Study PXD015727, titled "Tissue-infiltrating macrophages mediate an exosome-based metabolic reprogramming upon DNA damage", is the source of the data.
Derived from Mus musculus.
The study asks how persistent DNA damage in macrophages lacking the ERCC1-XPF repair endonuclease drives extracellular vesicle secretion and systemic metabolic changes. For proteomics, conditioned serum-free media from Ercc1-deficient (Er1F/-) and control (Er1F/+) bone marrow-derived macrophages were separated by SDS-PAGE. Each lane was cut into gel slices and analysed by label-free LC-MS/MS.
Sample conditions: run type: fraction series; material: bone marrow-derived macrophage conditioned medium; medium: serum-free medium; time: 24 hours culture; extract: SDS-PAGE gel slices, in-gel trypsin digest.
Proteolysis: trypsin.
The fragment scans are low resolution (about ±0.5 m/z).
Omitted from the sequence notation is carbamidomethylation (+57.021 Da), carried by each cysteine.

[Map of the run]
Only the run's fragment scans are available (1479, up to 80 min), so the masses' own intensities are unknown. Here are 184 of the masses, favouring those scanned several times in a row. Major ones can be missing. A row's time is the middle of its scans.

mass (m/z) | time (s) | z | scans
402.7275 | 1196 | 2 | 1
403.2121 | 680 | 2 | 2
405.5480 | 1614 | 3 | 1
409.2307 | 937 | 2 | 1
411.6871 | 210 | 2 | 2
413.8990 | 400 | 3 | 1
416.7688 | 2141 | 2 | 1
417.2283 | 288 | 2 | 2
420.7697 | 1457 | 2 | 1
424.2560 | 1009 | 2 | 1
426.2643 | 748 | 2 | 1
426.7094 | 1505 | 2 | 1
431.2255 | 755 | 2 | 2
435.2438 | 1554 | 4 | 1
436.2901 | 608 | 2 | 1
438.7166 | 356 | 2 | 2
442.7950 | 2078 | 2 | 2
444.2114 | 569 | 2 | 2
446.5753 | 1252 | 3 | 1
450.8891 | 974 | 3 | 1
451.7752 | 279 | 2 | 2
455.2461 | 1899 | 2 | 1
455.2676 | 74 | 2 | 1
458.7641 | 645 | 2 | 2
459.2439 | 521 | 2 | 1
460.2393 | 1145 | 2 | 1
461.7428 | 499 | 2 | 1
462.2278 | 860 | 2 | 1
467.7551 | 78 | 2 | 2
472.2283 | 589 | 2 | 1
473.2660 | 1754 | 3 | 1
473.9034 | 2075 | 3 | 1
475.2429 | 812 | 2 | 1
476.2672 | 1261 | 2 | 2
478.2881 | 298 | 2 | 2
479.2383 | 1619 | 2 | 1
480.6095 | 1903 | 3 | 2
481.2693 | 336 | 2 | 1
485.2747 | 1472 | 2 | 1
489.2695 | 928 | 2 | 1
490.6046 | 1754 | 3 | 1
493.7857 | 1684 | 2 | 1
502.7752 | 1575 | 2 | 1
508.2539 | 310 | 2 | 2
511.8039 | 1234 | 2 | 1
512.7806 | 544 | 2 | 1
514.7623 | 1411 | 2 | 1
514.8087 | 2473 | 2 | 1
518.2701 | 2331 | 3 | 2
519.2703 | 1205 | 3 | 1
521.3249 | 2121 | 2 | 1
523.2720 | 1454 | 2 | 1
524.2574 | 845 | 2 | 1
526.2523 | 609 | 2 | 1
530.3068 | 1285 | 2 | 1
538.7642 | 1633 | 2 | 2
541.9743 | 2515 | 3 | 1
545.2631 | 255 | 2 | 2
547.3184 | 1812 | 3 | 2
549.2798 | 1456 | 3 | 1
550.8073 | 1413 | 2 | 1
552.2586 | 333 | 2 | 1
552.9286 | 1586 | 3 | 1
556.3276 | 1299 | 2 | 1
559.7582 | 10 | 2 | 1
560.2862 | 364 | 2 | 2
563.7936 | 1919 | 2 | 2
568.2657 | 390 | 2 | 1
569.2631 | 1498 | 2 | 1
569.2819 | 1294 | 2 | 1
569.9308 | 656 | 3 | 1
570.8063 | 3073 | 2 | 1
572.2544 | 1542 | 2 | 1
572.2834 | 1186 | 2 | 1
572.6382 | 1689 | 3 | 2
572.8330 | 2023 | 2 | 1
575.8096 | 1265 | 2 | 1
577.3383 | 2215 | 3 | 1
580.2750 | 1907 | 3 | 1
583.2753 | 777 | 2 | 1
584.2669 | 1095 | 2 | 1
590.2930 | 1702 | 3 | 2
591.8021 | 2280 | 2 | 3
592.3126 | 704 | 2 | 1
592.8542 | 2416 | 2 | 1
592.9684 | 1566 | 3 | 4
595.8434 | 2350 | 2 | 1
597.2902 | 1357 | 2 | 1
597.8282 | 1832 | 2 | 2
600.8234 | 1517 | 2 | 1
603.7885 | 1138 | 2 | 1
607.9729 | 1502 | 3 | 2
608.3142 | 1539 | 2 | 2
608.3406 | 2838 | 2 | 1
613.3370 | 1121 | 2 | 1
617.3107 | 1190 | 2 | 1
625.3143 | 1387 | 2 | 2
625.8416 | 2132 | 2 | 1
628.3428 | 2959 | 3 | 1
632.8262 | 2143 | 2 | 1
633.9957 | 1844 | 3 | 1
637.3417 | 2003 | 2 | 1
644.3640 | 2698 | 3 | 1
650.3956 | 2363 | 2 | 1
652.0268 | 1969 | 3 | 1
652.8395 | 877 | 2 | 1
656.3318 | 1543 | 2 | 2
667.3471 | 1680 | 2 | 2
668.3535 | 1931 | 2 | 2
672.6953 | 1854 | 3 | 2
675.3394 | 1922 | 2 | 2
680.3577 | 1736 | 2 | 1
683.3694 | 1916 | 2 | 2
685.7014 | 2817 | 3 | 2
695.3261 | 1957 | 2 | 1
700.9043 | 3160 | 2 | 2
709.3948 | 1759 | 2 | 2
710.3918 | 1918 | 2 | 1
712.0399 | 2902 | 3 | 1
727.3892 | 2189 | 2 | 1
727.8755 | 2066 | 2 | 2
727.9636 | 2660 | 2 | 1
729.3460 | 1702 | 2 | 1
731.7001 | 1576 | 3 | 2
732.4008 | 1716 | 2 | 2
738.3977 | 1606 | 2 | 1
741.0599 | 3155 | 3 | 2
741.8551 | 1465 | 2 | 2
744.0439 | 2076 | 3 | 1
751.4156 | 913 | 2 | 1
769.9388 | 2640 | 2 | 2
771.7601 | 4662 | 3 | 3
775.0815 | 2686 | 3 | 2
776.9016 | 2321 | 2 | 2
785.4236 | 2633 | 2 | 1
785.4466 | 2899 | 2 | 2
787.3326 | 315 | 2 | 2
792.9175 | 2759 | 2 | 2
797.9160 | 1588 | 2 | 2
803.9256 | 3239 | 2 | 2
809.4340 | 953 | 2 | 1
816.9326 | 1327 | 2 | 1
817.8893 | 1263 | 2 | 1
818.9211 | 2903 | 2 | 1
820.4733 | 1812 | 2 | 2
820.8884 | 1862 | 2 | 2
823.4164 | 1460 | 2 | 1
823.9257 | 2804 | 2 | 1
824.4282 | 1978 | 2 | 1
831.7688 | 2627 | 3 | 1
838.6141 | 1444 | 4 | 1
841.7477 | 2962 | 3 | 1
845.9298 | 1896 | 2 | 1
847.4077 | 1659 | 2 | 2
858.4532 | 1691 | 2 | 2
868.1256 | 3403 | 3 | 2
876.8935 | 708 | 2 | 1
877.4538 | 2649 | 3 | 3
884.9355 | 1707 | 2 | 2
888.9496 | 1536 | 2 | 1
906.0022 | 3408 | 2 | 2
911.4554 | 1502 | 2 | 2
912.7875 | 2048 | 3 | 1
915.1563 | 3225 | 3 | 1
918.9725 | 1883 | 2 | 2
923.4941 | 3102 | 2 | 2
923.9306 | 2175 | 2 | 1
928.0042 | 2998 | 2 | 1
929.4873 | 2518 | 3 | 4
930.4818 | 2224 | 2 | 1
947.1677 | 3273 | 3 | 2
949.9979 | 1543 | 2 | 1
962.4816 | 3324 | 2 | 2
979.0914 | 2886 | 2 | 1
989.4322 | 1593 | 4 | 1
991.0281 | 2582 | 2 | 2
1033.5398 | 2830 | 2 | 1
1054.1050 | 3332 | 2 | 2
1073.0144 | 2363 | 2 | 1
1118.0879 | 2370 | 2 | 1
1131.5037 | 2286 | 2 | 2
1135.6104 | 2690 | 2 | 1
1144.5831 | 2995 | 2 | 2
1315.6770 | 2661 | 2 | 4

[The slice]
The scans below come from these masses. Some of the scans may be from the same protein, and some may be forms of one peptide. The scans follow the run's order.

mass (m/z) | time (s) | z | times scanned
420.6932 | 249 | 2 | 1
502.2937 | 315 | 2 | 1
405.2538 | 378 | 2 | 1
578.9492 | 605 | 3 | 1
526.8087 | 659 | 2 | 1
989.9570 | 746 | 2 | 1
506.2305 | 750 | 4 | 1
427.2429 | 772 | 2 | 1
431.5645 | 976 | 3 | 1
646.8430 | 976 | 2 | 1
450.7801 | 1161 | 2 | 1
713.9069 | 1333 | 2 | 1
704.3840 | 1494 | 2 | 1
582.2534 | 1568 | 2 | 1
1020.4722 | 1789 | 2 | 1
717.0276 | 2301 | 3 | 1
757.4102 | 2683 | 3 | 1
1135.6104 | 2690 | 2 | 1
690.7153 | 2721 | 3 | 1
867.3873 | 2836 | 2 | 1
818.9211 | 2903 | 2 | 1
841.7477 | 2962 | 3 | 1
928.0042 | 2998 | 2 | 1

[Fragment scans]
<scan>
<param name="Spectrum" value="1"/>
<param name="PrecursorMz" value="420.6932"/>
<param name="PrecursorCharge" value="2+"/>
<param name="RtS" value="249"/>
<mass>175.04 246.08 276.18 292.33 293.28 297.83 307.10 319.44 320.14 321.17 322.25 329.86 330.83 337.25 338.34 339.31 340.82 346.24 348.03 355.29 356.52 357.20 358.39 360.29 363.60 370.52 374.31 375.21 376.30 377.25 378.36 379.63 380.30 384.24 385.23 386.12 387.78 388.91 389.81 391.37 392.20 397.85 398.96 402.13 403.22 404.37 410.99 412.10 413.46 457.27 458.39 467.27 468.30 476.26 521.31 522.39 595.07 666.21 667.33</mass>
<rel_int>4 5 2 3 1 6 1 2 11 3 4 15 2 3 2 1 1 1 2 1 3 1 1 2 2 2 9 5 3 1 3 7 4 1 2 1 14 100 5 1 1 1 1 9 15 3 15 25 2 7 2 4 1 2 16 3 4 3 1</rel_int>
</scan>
Candidate sequences: {"(-17.03)-QAHM(+15.99)QAR": 0.98}
Protein: Dipeptidyl peptidase 3 (Dpp3, Q99KK7)
Peak identities:
y1	175.04
y2	246.08
b3	320.14
y5²⁺	329.86
y3	374.31
b4	467.27
b4 isotope	468.30
y4	521.31
y4 isotope	522.39
b5	595.07
b6	666.21
b6 isotope	667.33

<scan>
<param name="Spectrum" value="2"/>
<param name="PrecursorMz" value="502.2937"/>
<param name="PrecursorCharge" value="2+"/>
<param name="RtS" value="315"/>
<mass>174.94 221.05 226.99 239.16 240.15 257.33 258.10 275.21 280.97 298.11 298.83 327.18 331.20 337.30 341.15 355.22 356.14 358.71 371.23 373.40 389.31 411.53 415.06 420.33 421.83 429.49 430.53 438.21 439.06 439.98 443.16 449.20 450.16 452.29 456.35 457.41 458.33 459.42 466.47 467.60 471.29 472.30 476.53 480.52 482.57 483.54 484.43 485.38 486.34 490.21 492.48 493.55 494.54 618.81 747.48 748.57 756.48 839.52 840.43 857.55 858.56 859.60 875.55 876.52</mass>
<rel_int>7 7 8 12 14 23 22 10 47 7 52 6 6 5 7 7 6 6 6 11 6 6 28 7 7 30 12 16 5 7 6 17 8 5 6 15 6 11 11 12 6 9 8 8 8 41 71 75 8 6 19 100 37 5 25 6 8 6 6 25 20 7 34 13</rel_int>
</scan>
Candidate sequences: {"KQKEEITK": 0.95}
Protein: Coiled-coil domain-containing protein 22 (Ccdc22, Q9JIG7)
Peak identities:
b2-H2O	239.16
b2-NH3	240.15
b2	257.33
b7²⁺ or y7-H2O²⁺	429.49
y7²⁺	438.21
y4-H2O	472.30
y4	490.21
parent-H2O²⁺	493.55
y6	747.48
y6 isotope	748.57
b6	756.48
b7-H2O	839.52
b7-NH3	840.43
b7	857.55
y7	875.55
y7 isotope	876.52

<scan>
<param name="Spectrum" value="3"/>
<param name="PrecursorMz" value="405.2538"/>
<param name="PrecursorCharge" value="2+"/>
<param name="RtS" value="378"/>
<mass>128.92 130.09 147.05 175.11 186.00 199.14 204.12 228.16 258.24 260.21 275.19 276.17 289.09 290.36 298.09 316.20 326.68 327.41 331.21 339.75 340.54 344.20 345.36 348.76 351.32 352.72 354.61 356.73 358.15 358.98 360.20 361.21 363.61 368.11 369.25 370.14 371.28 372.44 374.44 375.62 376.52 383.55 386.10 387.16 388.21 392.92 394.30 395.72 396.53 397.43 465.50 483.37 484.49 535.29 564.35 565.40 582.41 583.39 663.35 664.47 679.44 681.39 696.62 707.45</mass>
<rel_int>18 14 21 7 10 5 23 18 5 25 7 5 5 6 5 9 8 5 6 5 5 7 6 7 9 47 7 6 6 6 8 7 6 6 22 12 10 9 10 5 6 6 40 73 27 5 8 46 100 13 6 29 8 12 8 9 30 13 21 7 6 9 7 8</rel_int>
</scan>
Candidate sequences: {"LNVAHKK": 0.95}
Protein: Receptor-type tyrosine-protein phosphatase C (Ptprc, P06800)
Peak identities:
y1	147.05
b2	228.16
y2-NH3	258.24
y2	275.19
y6²⁺	348.76
y3-H2O	394.30
parent-H2O²⁺	396.53
y4	483.37
y4 isotope	484.49
b5	535.29
y5	582.41
y5 isotope	583.39
b6	663.35
b6 isotope	664.47
y6-NH3	679.44

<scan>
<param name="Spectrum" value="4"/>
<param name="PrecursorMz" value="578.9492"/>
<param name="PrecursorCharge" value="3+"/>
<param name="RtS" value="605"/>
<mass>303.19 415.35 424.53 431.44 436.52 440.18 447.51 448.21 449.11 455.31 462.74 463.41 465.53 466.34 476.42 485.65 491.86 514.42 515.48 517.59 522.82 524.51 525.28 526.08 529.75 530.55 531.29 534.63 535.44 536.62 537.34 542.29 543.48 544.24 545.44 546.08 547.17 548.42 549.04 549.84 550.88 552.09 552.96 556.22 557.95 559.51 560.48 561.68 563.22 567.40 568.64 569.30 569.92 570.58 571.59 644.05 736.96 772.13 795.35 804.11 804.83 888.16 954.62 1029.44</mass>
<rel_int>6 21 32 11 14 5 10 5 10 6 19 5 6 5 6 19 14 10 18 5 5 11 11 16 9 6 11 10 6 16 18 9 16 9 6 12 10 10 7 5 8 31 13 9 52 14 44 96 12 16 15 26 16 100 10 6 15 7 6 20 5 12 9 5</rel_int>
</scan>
Candidate sequences: {"M(+15.99)DGEKPVDASEEKRK": 0.98}
Protein: Threonine--tRNA ligase 1, cytoplasmic (Tars1, Q9D0R2)
Peak identities:
y2	303.19
y7²⁺	424.53
y3	431.44
b4	449.11
y13³⁺	491.86
y9²⁺	531.29
y4-H2O	542.29
y4	560.48
y13²⁺	736.96
b10-NH3	1029.44

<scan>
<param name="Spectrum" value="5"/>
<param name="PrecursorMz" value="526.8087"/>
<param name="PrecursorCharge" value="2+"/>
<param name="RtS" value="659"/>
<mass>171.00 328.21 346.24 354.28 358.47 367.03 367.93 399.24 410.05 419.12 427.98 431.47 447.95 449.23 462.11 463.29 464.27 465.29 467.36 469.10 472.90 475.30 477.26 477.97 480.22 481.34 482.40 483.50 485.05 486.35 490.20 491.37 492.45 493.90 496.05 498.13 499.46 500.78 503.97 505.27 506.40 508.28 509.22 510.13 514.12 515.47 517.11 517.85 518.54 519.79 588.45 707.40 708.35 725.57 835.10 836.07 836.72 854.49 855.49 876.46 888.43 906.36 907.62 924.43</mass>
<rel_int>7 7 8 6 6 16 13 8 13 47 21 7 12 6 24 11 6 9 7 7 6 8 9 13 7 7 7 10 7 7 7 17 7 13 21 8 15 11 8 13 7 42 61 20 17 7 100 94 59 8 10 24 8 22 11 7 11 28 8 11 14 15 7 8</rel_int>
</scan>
Candidate sequences: {"VVEHLEKAK": 0.99}
Protein: Dipeptidyl peptidase 3 (Dpp3, Q99KK7)
Peak identities:
y3	346.24
y7²⁺	427.98
b4	465.29
y4	475.30
y8²⁺	477.26
parent-H2O²⁺	517.85
y5	588.45
b6	707.40
b6 isotope	708.35
y6	725.57
y7	854.49
y7 isotope	855.49
b8-H2O	888.43
b8	906.36

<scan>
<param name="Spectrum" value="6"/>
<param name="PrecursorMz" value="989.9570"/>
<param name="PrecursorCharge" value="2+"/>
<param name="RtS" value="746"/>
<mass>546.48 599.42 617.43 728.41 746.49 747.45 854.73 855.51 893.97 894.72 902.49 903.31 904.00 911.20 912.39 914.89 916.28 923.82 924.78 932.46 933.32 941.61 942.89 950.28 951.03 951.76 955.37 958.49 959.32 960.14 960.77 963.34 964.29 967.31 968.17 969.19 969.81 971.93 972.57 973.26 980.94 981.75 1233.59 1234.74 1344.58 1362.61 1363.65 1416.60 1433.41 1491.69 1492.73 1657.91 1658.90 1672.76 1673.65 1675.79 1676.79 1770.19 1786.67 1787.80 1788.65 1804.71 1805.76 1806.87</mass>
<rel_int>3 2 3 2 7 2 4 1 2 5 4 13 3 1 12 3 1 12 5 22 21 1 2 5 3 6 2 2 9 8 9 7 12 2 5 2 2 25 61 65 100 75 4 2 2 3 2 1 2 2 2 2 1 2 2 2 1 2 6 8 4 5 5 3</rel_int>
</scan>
Candidate sequences: {"RMNM(+15.99)ELQLQGDSAQGER": 0.30, "RM(+15.99)NMELQLQGDSAQGER": 0.10, "WRDCQCANCLLVVER": 0.05}
Protein: Centrosomal protein 250 (Cep250, B2RWX5), if the peptide is right
Peak identities, assuming the first:
b7-NH3	902.49
y16²⁺	912.39
parent-H2O²⁺	980.94
b15	1675.79
b15 isotope	1676.79
b16-H2O	1786.67
b16-NH3	1787.80
b16-NH3 isotope	1788.65

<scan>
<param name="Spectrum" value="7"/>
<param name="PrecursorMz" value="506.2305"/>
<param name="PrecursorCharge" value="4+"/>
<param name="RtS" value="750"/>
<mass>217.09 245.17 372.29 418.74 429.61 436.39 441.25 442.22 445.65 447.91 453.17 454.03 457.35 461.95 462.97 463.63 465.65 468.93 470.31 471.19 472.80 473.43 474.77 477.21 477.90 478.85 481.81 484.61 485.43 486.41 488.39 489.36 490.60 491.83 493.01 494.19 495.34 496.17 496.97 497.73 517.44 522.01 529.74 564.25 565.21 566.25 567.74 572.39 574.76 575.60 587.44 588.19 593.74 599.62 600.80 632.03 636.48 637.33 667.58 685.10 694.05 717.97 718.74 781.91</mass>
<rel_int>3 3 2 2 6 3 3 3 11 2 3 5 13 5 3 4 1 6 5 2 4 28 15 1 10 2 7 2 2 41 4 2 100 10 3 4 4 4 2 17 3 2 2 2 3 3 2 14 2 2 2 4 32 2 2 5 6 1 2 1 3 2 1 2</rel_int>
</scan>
Candidate sequences: {"DESKKTANDM(+15.99)IHAENM(+15.99)R": 0.99}
Protein: Moesin (Msn, P26041)
Peak identities:
a2	217.09
b2	245.17
b4-H2O	442.22
y11³⁺	445.65
b9-H2O²⁺	486.41
y8²⁺	517.44
y4	565.21
b5	588.19
y15³⁺	593.74

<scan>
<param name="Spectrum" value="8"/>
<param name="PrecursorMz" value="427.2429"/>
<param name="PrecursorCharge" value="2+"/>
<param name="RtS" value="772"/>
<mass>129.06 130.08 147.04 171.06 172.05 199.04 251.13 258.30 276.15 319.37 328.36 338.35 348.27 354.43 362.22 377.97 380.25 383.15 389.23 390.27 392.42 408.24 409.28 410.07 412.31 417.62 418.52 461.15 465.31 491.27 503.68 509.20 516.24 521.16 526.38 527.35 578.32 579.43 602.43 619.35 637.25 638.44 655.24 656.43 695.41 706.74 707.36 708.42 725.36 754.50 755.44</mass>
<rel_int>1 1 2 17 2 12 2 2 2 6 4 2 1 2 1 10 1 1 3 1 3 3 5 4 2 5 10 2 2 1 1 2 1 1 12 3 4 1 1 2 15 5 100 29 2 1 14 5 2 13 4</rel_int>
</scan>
Against scan 5, this peptide measures about 199.13 Da lighter. Shared peaks include scan 5's b6. Moved by the same mass: that scan's y3 to 147.04 (y1 here), y4 to 276.15 (y2 here), y5 to 389.23 (y3 here), y6 to 526.38 (y4 here), y7 to 655.24 (y5 here).
Candidate sequences: {"VVEHLEK": 0.99}
Protein: Dipeptidyl peptidase 3 (Dpp3, Q99KK7)
Peak identities:
y1	147.04
a2	171.06
b2	199.04
y2	276.15
y6²⁺	377.97
y3	389.23
y3 isotope	390.27
parent-H2O²⁺	418.52
y4	526.38
y4 isotope	527.35
b5	578.32
b5 isotope	579.43
y5-H2O	637.25
y5	655.24
y5 isotope	656.43
b6	707.36
b6 isotope	708.42
y6	754.50
y6 isotope	755.44

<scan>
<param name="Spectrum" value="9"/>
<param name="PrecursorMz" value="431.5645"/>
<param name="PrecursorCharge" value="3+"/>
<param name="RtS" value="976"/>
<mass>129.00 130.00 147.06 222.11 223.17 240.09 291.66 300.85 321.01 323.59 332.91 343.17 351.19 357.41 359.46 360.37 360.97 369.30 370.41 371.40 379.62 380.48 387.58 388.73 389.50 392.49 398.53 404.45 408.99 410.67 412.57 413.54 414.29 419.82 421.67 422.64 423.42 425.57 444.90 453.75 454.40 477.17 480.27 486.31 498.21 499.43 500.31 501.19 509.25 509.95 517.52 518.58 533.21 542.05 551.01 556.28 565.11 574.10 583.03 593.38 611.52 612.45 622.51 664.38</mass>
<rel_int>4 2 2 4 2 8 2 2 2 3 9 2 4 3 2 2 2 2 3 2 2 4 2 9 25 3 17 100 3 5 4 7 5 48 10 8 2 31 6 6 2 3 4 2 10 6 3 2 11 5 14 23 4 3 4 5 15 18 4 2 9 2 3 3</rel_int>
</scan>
Candidate sequences: {"EKEELM(+15.99)EKLK": 0.99}
Protein: Moesin (Msn, P26041)
Peak identities:
y1	147.06
y5²⁺	332.91
b6²⁺ or y9³⁺	388.73
y6²⁺	389.50
parent-H2O³⁺	425.57
b4-H2O	498.21
b8²⁺ or y4	517.52
y8²⁺	518.58
b9²⁺ or y9-NH3²⁺	574.10
y5	664.38

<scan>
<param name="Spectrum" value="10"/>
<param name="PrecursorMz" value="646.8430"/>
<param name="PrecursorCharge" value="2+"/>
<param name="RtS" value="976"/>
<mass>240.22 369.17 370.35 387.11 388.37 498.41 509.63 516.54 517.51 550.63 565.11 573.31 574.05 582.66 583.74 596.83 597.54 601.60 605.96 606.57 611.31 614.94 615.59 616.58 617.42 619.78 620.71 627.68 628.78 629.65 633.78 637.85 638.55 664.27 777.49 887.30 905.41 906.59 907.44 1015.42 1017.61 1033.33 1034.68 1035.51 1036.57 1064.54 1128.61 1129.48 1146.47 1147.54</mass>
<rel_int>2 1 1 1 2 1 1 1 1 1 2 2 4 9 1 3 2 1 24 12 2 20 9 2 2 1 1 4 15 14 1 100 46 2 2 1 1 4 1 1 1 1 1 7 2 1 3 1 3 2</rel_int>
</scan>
Candidate sequences: {"EKEELM(+15.99)EKLK": 0.99}
Protein: Moesin (Msn, P26041)
Peak identities:
b2-H2O	240.22
y9²⁺	582.66
parent-H2O²⁺	637.85
y6	777.49
y7	906.59
y7 isotope	907.44
y8	1035.51
y8 isotope	1036.57
b9-H2O	1128.61
b9	1146.47
b9 isotope	1147.54

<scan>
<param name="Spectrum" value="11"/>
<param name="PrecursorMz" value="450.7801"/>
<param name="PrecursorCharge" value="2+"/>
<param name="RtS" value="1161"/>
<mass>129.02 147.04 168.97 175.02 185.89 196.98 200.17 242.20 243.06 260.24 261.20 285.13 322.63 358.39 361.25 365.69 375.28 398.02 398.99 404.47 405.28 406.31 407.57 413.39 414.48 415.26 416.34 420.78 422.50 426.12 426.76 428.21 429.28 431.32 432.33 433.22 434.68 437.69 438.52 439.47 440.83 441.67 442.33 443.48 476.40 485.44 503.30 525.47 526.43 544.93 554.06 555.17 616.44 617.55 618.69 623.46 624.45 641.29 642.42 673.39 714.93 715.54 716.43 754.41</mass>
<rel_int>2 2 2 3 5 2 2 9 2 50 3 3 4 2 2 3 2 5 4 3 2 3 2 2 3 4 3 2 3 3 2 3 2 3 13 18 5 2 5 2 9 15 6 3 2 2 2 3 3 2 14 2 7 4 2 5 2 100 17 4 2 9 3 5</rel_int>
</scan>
Candidate sequences: {"GQVLKDLK": 0.95}
Protein: Alpha-2-macroglobulin (A2M, Q7SIH1, Bos taurus), a common contaminant
Peak identities:
y1	147.04
b2-NH3	168.97
y2-H2O	242.20
y2	260.24
b3	285.13
y3	375.28
parent-H2O²⁺	441.67
y4	503.30
y5	616.44
b6	641.29
b6 isotope	642.42
y6	715.54
y6 isotope	716.43
b7	754.41

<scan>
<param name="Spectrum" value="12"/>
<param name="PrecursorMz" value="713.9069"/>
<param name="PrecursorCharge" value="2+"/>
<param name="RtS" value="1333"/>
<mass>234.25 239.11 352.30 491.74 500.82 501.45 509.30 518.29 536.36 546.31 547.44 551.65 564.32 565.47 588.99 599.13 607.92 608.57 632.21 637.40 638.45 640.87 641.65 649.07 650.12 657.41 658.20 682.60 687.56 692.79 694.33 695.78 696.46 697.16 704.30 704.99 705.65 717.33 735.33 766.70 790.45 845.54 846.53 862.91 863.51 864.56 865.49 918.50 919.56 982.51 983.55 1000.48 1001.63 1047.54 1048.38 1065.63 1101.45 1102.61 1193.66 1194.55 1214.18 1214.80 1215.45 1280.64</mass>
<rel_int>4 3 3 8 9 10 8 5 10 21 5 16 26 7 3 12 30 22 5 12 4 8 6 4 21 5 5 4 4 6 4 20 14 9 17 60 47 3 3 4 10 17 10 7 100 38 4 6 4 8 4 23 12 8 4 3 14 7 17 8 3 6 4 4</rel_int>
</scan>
Candidate sequences: {"LVLTHPEKFQSK": 0.99}
Protein: Protein disulfide-isomerase A4 (Pdia4, P08003)
Peak identities:
y2	234.25
y8-H2O²⁺	491.74
y8²⁺	500.82
y4	509.30
a5	536.36
b5-H2O	546.31
b5-H2O isotope	547.44
b5	564.32
b5 isotope	565.47
y10²⁺	607.92
y5	637.40
y5 isotope	638.45
b11²⁺	640.87
y11²⁺	657.41
parent-H2O²⁺	704.99
b7	790.45
y7	863.51
y7 isotope	864.56
b8	918.50
b8 isotope	919.56
y8-H2O	982.51
y8	1000.48
y8 isotope	1001.63
b9-H2O	1047.54
b9-H2O isotope	1048.38
b9	1065.63
y9	1101.45
y9 isotope	1102.61
b10	1193.66
b10 isotope	1194.55
b11	1280.64

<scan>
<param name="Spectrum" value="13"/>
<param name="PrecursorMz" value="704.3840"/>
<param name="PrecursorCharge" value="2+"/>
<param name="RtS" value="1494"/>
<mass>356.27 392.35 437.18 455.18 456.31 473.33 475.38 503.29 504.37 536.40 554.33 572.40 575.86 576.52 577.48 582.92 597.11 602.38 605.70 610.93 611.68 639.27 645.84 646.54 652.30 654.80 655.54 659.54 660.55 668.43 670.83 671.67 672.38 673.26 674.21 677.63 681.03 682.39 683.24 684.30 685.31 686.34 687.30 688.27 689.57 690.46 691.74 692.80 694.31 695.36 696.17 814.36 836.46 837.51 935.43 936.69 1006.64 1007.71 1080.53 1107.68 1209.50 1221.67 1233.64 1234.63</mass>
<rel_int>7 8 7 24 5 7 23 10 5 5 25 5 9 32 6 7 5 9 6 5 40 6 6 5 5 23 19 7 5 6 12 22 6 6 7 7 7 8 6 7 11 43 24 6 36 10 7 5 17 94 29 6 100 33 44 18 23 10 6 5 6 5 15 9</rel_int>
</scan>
Candidate sequences: {"VSGGTAVFITGKDR": 0.99}
Protein: von Willebrand factor A domain-containing protein 5A (Vwa5a, Q99KC8)
Peak identities:
b6-H2O	455.18
b6-H2O isotope	456.31
b6	473.33
y4	475.38
b7-H2O or y10²⁺	554.33
b7	572.40
y5	576.52
y5 isotope	577.48
y11²⁺	582.92
y12-H2O²⁺	602.38
y12²⁺	611.68
y13²⁺	654.80
y6-NH3	672.38
y6	689.57
y6 isotope	690.46
parent-H2O²⁺	695.36
y7	836.46
y7 isotope	837.51
y8	935.43
y9	1006.64
y9 isotope	1007.71
y10	1107.68
y12	1221.67
b13	1233.64
b13 isotope	1234.63

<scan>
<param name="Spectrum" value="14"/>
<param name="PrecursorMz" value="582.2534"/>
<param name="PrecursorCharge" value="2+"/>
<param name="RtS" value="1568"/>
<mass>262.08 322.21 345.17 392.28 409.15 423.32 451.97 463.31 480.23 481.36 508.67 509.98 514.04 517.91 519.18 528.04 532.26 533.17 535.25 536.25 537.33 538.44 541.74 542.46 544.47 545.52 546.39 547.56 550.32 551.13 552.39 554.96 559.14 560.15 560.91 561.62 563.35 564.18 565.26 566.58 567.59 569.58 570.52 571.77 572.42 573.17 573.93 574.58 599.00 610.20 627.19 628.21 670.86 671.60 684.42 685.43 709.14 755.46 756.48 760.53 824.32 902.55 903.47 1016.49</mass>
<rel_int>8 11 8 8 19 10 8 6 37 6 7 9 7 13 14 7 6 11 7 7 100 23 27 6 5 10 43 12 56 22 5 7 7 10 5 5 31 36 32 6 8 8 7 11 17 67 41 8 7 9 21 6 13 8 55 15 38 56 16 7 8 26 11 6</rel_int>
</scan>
Candidate sequences: {"M(+15.99)NM(+15.99)AFGGTFR": 0.99}
Protein: Phospholipid transfer protein (Pltp, P55065)
Peak identities:
b2	262.08
y2	322.21
b3-NH3	392.28
b3	409.15
y3	423.32
y8²⁺	451.97
b4 or y4	480.23
y5	537.33
y5 isotope	538.44
parent-H2O²⁺	573.17
b5-NH3	610.20
b5	627.19
b5 isotope	628.21
y6	684.42
y6 isotope	685.43
y7	755.46
y7 isotope	756.48
b8-H2O	824.32
y8	902.55
y8 isotope	903.47
y9	1016.49

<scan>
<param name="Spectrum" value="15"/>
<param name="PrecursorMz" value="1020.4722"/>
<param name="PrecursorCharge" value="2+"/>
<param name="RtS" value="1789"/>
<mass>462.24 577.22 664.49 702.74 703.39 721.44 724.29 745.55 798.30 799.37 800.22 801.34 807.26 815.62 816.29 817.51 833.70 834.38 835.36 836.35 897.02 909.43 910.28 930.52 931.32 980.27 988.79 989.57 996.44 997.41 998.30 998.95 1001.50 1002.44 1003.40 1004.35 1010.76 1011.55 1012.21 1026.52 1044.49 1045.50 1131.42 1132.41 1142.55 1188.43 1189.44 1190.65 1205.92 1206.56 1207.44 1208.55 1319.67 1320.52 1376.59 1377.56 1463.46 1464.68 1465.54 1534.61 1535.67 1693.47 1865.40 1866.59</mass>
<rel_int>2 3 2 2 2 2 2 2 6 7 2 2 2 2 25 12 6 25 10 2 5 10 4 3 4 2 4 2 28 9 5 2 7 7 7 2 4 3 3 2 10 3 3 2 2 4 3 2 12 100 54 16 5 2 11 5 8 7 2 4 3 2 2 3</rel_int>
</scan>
Candidate sequences: {"TFQEASGLPISGQM(+15.99)DDATR": 0.99}
Protein: Matrix metalloproteinase-19 (Mmp19, Q9JHI0)
Peak identities:
y4	462.24
y6	724.29
b8-H2O	816.29
b8	834.38
y8	909.43
y8 isotope	910.28
b9	931.32
y9	996.44
y9 isotope	997.41
b10-H2O	1026.52
b10	1044.49
b10 isotope	1045.50
b11	1131.42
b11 isotope	1132.41
y11	1206.56
y11 isotope	1207.44
y12	1319.67
y12 isotope	1320.52
y13	1376.59
y13 isotope	1377.56
y15	1534.61
y15 isotope	1535.67

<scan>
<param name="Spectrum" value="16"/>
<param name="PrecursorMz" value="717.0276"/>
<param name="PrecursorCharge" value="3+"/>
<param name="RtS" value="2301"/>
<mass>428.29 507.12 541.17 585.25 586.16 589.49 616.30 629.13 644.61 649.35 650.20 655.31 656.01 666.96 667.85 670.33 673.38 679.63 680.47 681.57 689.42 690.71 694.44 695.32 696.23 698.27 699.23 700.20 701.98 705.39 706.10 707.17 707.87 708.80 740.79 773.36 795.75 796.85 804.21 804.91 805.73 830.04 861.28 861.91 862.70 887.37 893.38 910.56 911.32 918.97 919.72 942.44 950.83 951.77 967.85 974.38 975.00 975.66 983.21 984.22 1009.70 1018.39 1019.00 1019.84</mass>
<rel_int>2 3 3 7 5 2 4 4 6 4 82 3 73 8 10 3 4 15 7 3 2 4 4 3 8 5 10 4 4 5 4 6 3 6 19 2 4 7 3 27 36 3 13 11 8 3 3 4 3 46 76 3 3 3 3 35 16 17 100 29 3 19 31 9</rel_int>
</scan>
Candidate sequences: {"IAQDLEM(+15.99)YGVNYFSIKNK": 0.99}
Protein: Moesin (Msn, P26041)
Peak identities:
b4	428.29
b5	541.17
y5	589.49
y16³⁺	656.01
b6	670.33
y17³⁺	679.63
y12²⁺	740.79
y13²⁺	804.91
y14²⁺	861.28
y15²⁺	918.97
y16²⁺	983.21
y17²⁺	1018.39

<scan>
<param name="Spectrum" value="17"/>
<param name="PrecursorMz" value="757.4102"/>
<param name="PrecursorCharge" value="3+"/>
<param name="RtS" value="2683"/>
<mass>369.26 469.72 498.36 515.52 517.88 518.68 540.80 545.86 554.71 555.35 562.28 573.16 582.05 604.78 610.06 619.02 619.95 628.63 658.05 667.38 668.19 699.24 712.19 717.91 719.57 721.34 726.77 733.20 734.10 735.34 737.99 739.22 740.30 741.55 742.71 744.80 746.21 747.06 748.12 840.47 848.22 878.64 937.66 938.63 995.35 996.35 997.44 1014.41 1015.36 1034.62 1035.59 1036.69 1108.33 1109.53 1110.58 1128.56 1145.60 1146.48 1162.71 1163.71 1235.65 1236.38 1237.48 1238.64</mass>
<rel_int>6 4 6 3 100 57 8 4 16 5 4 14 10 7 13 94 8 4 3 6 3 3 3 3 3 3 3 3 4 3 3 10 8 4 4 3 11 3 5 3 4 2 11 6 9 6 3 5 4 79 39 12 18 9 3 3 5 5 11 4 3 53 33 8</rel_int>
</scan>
Candidate sequences: {"TCEKDVDFIQPPVLLTLGPK": 0.99}
Protein: Progranulin (Grn, P28798)
Peak identities:
y10²⁺	517.88
b9²⁺	554.71
y11-H2O²⁺ or y11-NH3²⁺	573.16
y11²⁺	582.05
b10²⁺	619.02
b11²⁺	667.38
b6	733.20
y7	741.55
y8	840.47
b7	848.22
b15²⁺	878.64
y9	937.66
y9 isotope	938.63
b8	995.35
b8 isotope	996.35
y10	1034.62
y10 isotope	1035.59
b9	1108.33
b9 isotope	1109.53
y11	1162.71
y11 isotope	1163.71
b10	1236.38
b10 isotope	1237.48

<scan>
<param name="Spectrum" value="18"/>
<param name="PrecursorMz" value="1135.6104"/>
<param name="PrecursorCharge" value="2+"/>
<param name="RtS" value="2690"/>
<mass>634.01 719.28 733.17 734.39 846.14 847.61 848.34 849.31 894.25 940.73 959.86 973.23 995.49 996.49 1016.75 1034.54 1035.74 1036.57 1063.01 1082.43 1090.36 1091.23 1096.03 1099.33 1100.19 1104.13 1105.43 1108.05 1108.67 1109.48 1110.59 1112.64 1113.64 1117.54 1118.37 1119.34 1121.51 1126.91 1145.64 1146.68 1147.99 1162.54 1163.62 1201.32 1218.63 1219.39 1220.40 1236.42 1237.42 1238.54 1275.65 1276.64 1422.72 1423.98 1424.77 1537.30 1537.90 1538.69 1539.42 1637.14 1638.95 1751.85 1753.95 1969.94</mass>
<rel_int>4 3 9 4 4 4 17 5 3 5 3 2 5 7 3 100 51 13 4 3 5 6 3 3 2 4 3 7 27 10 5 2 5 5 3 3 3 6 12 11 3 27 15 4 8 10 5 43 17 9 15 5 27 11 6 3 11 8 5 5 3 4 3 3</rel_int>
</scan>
The same neutral mass as scan 17, in a different charge state and at about the same time. Shared peaks include that scan's b6, b7, b10, y10 and y11.
Candidate sequences: {"TCEKDVDFIQPPVLLTLGPK": 0.99}
Protein: Progranulin (Grn, P28798)
Peak identities:
b5	634.01
b6	733.17
b7	848.34
b7 isotope	849.31
y10	1034.54
b9-H2O	1090.36
b9-NH3	1091.23
y11-NH3	1145.64
y11-NH3 isotope	1146.68
y11	1162.54
y11 isotope	1163.62
b10-NH3	1219.39
b10-NH3 isotope	1220.40
b10	1236.42
b10 isotope	1237.42
y12	1275.65
y12 isotope	1276.64
y13	1422.72
y14	1537.90
y16	1751.85
b17	1969.94

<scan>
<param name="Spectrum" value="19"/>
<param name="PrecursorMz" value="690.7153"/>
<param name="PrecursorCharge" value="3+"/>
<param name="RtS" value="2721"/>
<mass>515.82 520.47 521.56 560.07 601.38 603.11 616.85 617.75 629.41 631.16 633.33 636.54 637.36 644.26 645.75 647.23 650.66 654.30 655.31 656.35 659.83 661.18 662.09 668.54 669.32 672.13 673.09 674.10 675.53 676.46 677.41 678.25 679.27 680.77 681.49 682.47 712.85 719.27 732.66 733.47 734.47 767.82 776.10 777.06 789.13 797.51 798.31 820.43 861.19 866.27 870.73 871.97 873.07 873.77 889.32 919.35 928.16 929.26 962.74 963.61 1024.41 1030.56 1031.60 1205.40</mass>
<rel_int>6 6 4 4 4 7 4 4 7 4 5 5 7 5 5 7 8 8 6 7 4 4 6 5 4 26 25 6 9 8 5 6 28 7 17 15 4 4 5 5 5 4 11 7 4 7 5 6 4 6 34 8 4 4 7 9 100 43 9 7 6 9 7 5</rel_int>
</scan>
Candidate sequences: {"SKDFQLFSSPLGKDLLFK": 0.99}
Protein: Serotransferrin (Tf, Q921I1)
Peak identities:
y9²⁺	515.82
y4	520.47
b6	719.27
b14²⁺	776.10
y7	820.43
y15²⁺	870.73
y16-H2O²⁺ or y16-NH3²⁺	919.35
y16²⁺	928.16
b17²⁺	962.74
y9	1030.56
y9 isotope	1031.60

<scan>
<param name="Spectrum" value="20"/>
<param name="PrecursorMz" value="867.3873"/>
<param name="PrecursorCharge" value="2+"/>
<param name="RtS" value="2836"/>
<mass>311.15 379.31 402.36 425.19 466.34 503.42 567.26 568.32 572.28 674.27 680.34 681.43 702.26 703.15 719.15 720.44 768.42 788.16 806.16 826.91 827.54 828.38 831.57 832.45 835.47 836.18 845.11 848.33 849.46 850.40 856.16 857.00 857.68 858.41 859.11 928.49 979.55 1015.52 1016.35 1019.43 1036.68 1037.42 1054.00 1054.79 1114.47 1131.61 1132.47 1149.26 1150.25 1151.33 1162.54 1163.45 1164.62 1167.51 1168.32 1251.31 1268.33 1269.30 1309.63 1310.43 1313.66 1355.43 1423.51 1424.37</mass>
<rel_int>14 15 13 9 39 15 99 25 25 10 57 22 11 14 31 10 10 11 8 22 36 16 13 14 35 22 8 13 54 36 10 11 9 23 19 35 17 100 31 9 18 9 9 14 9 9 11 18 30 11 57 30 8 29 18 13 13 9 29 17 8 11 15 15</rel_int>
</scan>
Candidate sequences: {"M(+15.99)YNFFSTFITSGM(+15.99)R": 0.99}
Protein: Phospholipid transfer protein (Pltp, P55065)
Peak identities:
b2	311.15
y3	379.31
b3	425.19
y4	466.34
y5	567.26
y5 isotope	568.32
b4	572.28
y6	680.34
y6 isotope	681.43
b5-NH3	702.26
b5	719.15
y7	827.54
y7 isotope	828.38
parent-H2O²⁺	858.41
y8	928.49
y9	1015.52
y9 isotope	1016.35
b8-NH3	1037.42
y10	1162.54
y10 isotope	1163.45
b9	1167.51
b9 isotope	1168.32
y11	1309.63

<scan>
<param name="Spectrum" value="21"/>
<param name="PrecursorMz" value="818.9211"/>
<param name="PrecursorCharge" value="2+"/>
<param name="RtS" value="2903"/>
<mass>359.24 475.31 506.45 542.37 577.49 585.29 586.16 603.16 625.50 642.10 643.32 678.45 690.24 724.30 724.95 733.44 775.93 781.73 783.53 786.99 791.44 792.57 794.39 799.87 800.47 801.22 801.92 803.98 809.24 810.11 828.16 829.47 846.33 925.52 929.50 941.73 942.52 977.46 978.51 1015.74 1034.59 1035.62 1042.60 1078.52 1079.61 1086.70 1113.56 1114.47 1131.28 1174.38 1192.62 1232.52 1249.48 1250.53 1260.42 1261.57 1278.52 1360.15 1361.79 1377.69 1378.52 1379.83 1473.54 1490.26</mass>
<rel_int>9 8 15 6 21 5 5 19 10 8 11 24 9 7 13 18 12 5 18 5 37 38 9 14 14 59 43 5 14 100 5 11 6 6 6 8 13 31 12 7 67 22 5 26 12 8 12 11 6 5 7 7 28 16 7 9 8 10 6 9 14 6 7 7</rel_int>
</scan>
Candidate sequences: {"GNSEGNTWLTAFVLK": 0.99}
Protein: Alpha-2-macroglobulin (A2M, Q7SIH1, Bos taurus), a common contaminant
Peak identities:
y3	359.24
y4	506.45
y5	577.49
y11²⁺	625.50
b7-H2O	642.10
y6	678.45
y13-H2O²⁺	724.30
y13²⁺	733.44
y7	791.44
parent-H2O²⁺	810.11
b8-H2O	828.16
b8	846.33
y8	977.46
y8 isotope	978.51
y9	1078.52
y9 isotope	1079.61
b11-H2O	1113.56
b11	1131.28
y10	1192.62
y11-NH3	1232.52
y11	1249.48
y11 isotope	1250.53
b12-H2O	1260.42
b12-NH3	1261.57
b12	1278.52
b13	1377.69
y12	1378.52
b14-NH3	1473.54

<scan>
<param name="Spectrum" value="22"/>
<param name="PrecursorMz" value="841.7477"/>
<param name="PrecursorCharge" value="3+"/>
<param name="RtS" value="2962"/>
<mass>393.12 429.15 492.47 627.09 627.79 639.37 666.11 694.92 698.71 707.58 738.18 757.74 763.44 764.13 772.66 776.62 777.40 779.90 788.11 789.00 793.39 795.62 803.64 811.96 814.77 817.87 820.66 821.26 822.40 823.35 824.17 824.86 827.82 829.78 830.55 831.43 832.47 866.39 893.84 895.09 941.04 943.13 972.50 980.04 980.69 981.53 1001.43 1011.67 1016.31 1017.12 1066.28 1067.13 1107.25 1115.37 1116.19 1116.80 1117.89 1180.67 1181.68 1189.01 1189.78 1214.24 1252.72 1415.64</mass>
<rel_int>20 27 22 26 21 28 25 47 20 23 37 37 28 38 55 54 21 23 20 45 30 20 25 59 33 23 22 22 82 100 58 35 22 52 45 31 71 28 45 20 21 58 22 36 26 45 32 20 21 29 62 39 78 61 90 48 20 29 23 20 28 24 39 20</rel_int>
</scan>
Candidate sequences: {"SSKNPEEAELEDTLNQVM(+15.99)VVFK": 0.99}
Protein: Cullin-1 (Cul1, Q9WTX6)
Peak identities:
y3	393.12
y5	639.37
y6	738.18
b14-H2O²⁺	763.44
b14²⁺	772.66
y13²⁺	776.62
b15²⁺	829.78
y7	866.39
b16²⁺	893.84
y16²⁺	941.04
b17²⁺	943.13
b18²⁺	1016.31
b19²⁺	1066.28
b20²⁺	1115.37
b21²⁺	1189.01
b11	1214.24

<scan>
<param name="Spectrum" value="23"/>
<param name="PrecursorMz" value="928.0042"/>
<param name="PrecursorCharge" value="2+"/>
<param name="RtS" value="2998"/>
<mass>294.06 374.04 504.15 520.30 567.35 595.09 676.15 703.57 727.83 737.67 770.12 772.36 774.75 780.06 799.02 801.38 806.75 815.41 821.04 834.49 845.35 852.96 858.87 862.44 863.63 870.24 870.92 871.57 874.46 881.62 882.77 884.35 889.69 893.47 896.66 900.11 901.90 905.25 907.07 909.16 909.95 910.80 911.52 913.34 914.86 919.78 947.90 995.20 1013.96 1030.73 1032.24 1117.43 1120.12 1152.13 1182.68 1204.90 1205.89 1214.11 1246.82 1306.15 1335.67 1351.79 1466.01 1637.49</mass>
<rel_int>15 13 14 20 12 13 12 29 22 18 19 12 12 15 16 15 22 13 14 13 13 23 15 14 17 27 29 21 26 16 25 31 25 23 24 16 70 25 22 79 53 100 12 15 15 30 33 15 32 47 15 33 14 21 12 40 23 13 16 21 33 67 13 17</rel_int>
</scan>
Against scan 19, the neutral mass is about 215.13 Da lighter. Recurring here: that scan's y4 and y9. Shifted by that mass: scan 19's b6 to 504.15 (b4 here).
Candidate sequences: {"DFQLFSSPLGKDLLFK": 0.90}
Protein: Serotransferrin (Tf, Q921I1)
Peak identities:
y2	294.06
b3-NH3	374.04
b4	504.15
y4	520.30
y9	1030.73
y10	1117.43
y11	1204.90
y11 isotope	1205.89
b12	1335.67
y12	1351.79

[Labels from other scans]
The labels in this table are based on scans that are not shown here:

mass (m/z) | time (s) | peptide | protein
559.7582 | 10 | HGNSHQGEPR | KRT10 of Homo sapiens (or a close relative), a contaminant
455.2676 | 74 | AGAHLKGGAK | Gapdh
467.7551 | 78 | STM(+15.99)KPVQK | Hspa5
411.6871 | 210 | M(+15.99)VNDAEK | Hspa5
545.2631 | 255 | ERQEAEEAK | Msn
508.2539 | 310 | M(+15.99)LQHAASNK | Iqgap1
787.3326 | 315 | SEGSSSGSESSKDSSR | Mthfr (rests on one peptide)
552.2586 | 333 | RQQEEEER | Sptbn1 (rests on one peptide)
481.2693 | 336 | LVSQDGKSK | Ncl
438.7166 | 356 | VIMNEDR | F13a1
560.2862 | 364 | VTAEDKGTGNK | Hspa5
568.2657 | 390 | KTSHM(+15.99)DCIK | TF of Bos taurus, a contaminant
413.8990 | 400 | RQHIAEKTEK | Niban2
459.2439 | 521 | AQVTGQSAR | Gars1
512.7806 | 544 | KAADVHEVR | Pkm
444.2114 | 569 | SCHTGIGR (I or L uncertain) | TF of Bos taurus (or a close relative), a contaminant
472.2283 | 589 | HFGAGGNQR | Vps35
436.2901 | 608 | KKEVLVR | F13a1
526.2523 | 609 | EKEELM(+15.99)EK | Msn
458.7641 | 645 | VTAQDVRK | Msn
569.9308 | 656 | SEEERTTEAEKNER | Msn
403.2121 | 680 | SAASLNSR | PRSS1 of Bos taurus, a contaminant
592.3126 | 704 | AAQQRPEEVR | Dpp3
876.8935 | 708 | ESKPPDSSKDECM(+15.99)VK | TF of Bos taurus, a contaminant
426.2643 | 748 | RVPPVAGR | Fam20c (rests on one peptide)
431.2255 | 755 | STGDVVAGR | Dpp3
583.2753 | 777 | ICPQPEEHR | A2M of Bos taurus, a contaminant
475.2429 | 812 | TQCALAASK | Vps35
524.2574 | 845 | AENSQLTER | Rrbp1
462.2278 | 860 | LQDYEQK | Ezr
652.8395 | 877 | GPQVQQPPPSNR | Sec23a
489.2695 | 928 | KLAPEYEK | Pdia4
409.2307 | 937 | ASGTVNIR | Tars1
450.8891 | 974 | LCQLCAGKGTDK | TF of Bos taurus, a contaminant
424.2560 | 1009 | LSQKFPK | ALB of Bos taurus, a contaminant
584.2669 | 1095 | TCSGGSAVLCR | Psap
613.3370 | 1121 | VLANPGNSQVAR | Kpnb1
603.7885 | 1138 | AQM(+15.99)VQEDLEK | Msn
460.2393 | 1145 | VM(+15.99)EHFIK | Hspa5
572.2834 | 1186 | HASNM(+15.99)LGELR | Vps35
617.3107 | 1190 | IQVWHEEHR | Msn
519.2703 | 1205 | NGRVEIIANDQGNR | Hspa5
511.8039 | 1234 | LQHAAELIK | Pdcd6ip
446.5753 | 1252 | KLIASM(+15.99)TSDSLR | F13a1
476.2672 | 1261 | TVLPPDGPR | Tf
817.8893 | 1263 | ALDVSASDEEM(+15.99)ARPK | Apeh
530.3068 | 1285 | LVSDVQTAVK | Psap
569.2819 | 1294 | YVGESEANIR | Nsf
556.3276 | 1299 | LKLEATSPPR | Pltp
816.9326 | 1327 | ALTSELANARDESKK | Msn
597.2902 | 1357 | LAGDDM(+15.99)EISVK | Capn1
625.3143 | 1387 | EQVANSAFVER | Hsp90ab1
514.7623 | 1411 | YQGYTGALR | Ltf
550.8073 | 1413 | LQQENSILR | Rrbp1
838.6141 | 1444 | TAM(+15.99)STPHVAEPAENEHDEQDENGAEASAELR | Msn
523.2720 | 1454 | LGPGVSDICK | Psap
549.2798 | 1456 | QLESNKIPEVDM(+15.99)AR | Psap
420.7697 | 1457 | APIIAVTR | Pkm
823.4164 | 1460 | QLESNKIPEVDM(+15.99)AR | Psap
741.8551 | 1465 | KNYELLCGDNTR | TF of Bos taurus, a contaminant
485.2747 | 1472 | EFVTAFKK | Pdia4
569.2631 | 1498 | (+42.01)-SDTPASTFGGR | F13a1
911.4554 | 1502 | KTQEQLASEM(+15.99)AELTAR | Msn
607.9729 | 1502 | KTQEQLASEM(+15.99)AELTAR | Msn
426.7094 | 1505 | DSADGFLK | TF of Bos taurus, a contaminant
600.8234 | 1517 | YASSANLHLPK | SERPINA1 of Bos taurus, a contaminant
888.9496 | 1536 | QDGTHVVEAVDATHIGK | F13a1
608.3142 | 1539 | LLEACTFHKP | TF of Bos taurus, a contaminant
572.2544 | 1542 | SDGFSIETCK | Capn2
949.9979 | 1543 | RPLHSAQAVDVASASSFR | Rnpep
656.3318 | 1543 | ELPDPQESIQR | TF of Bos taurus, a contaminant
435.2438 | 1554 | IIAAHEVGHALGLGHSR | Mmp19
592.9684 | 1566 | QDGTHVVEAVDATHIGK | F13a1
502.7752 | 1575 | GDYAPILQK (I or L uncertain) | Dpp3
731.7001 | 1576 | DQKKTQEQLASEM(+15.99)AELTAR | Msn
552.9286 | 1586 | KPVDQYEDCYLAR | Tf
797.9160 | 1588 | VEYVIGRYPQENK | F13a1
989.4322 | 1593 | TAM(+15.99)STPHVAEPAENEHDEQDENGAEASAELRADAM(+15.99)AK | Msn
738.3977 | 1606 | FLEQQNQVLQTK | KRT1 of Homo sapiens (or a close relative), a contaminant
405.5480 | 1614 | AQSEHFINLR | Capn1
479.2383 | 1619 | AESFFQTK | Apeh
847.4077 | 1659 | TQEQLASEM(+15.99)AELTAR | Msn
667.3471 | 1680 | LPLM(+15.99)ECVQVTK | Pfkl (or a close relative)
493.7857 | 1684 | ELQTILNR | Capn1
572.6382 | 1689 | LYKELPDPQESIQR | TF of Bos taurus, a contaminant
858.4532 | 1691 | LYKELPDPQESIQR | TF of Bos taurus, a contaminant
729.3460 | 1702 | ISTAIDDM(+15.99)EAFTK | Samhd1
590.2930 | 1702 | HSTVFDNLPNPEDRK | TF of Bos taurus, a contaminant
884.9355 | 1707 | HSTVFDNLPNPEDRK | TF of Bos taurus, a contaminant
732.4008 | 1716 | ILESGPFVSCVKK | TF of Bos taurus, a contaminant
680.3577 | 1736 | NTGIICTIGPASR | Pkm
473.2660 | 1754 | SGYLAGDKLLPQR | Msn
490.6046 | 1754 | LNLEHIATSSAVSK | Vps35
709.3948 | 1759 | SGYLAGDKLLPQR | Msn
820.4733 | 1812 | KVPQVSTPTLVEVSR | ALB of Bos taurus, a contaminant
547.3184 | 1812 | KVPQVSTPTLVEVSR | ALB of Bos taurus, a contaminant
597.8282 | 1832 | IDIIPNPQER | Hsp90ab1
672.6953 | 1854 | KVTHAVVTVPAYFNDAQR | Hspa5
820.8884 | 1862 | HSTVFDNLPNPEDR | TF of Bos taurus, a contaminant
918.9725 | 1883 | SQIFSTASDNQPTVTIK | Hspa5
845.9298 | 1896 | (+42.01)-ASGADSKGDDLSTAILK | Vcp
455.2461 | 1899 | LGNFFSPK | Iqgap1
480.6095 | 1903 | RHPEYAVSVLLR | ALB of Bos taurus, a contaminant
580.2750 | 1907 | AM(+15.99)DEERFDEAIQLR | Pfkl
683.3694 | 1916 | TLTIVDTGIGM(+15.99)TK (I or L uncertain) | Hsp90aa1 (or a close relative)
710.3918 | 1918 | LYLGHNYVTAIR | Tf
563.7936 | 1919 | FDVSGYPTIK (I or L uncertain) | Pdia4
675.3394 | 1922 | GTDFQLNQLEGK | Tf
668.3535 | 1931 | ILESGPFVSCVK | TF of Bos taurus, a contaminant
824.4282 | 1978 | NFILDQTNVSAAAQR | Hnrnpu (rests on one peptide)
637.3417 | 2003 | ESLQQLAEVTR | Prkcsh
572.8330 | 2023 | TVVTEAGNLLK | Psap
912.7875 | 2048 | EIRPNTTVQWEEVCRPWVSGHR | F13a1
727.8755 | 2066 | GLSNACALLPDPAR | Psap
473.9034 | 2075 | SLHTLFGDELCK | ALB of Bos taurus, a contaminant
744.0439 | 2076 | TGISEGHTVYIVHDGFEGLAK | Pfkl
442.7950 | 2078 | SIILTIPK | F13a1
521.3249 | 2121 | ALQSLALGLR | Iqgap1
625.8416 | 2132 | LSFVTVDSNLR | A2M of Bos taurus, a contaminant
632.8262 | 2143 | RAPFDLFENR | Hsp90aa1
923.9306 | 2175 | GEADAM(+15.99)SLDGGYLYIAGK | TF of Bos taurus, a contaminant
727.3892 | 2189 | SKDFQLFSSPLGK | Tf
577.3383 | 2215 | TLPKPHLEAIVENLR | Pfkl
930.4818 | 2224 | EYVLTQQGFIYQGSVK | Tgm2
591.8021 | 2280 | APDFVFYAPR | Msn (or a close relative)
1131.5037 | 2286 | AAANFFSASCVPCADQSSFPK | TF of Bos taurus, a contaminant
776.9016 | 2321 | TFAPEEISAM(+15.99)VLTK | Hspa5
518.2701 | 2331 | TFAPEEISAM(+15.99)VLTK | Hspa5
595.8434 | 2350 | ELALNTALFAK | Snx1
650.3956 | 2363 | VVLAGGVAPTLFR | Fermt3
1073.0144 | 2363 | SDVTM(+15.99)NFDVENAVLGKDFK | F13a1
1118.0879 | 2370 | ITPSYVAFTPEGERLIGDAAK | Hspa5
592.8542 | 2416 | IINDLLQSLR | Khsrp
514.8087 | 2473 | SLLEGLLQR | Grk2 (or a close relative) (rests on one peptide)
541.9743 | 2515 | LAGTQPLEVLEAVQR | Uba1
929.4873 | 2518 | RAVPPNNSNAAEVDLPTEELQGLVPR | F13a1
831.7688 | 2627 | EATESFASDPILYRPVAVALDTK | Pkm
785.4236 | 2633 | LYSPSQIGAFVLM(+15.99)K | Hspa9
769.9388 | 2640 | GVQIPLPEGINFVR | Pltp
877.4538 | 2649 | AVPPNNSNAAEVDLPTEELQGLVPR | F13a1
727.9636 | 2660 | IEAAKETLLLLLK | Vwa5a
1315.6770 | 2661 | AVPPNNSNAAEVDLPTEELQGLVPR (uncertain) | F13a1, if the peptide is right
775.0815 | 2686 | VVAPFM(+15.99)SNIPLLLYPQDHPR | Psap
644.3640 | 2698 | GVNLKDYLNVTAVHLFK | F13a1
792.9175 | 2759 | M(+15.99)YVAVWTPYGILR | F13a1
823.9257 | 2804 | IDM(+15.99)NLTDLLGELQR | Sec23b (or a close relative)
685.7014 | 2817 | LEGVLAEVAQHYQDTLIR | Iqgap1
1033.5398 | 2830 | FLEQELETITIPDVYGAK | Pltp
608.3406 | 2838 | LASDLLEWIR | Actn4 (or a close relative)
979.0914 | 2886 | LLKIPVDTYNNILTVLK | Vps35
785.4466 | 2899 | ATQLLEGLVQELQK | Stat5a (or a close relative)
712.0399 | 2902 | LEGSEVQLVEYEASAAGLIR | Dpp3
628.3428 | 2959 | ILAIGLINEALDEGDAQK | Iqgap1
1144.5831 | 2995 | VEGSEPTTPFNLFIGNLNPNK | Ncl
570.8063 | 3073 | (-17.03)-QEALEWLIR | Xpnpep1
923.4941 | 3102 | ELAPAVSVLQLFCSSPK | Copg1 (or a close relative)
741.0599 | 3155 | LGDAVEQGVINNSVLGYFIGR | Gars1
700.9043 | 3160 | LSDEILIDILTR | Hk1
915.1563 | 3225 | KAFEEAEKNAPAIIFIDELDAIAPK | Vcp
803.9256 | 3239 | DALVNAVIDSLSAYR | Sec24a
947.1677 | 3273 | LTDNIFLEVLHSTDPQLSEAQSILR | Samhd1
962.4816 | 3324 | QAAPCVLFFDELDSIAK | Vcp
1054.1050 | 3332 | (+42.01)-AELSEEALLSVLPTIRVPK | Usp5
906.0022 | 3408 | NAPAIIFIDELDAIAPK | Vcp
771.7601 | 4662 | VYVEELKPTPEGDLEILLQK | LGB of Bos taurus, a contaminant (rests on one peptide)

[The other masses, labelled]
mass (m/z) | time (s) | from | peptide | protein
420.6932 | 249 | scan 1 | (-17.03)-QAHM(+15.99)QAR | Dpp3
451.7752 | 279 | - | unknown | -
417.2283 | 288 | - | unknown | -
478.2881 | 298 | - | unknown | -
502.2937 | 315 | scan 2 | KQKEEITK | Ccdc22
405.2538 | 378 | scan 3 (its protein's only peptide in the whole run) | LNVAHKK | Ptprc (rests on one peptide)
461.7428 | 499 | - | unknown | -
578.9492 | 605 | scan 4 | M(+15.99)DGEKPVDASEEKRK | Tars1
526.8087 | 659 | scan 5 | VVEHLEKAK | Dpp3
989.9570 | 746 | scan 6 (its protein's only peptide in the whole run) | RMNM(+15.99)ELQLQGDSAQGER (only a guess) | Cep250, if the peptide is right (rests on one peptide)
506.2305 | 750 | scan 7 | DESKKTANDM(+15.99)IHAENM(+15.99)R | Msn
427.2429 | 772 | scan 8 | VVEHLEK | Dpp3
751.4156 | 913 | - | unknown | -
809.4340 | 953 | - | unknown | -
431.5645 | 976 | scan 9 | EKEELM(+15.99)EKLK | Msn
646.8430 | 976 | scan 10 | EKEELM(+15.99)EKLK | Msn
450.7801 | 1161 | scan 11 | GQVLKDLK | A2M of Bos taurus, a contaminant
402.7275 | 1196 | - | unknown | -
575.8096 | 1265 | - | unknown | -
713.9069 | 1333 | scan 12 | LVLTHPEKFQSK | Pdia4
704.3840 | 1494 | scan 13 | VSGGTAVFITGKDR | Vwa5a
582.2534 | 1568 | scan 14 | M(+15.99)NM(+15.99)AFGGTFR | Pltp
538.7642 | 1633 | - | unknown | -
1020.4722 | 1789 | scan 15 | TFQEASGLPISGQM(+15.99)DDATR | Mmp19
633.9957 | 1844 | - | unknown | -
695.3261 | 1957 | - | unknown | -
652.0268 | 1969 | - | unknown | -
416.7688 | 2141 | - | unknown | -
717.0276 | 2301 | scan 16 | IAQDLEM(+15.99)YGVNYFSIKNK | Msn
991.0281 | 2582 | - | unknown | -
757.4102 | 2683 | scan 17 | TCEKDVDFIQPPVLLTLGPK | Grn
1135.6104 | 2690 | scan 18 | TCEKDVDFIQPPVLLTLGPK | Grn
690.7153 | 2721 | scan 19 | SKDFQLFSSPLGKDLLFK | Tf
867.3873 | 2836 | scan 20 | M(+15.99)YNFFSTFITSGM(+15.99)R | Pltp
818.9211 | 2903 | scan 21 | GNSEGNTWLTAFVLK | A2M of Bos taurus, a contaminant
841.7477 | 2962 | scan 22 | SSKNPEEAELEDTLNQVM(+15.99)VVFK | Cul1
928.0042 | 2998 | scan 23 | DFQLFSSPLGKDLLFK | Tf
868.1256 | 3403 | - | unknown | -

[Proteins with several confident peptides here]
- Scans 1, 5 and 8: 3 peptides of Dipeptidyl peptidase 3 (Dpp3, Q99KK7). These scans cover residues 258-266 and 566-572 of its 738 residues.
- Scans 7, 9, 10 and 16: 3 peptides of Moesin (Msn, P26041). These scans cover residues 194-211, 343-352 and 534-550 of its 577 residues.
- Scans 11 and 21: 2 peptides of Alpha-2-macroglobulin (A2M, Q7SIH1, Bos taurus), a common contaminant. These scans cover residues 484-491 and 1070-1084 of its 1510 residues.
- Scans 14 and 20: 2 peptides of Phospholipid transfer protein (Pltp, P55065). These scans cover residues 153-162 and 164-177 of its 493 residues.
- Scans 19 and 23: 2 peptides of Serotransferrin (Tf, Q921I1). These scans cover residues 298-315 of its 697 residues.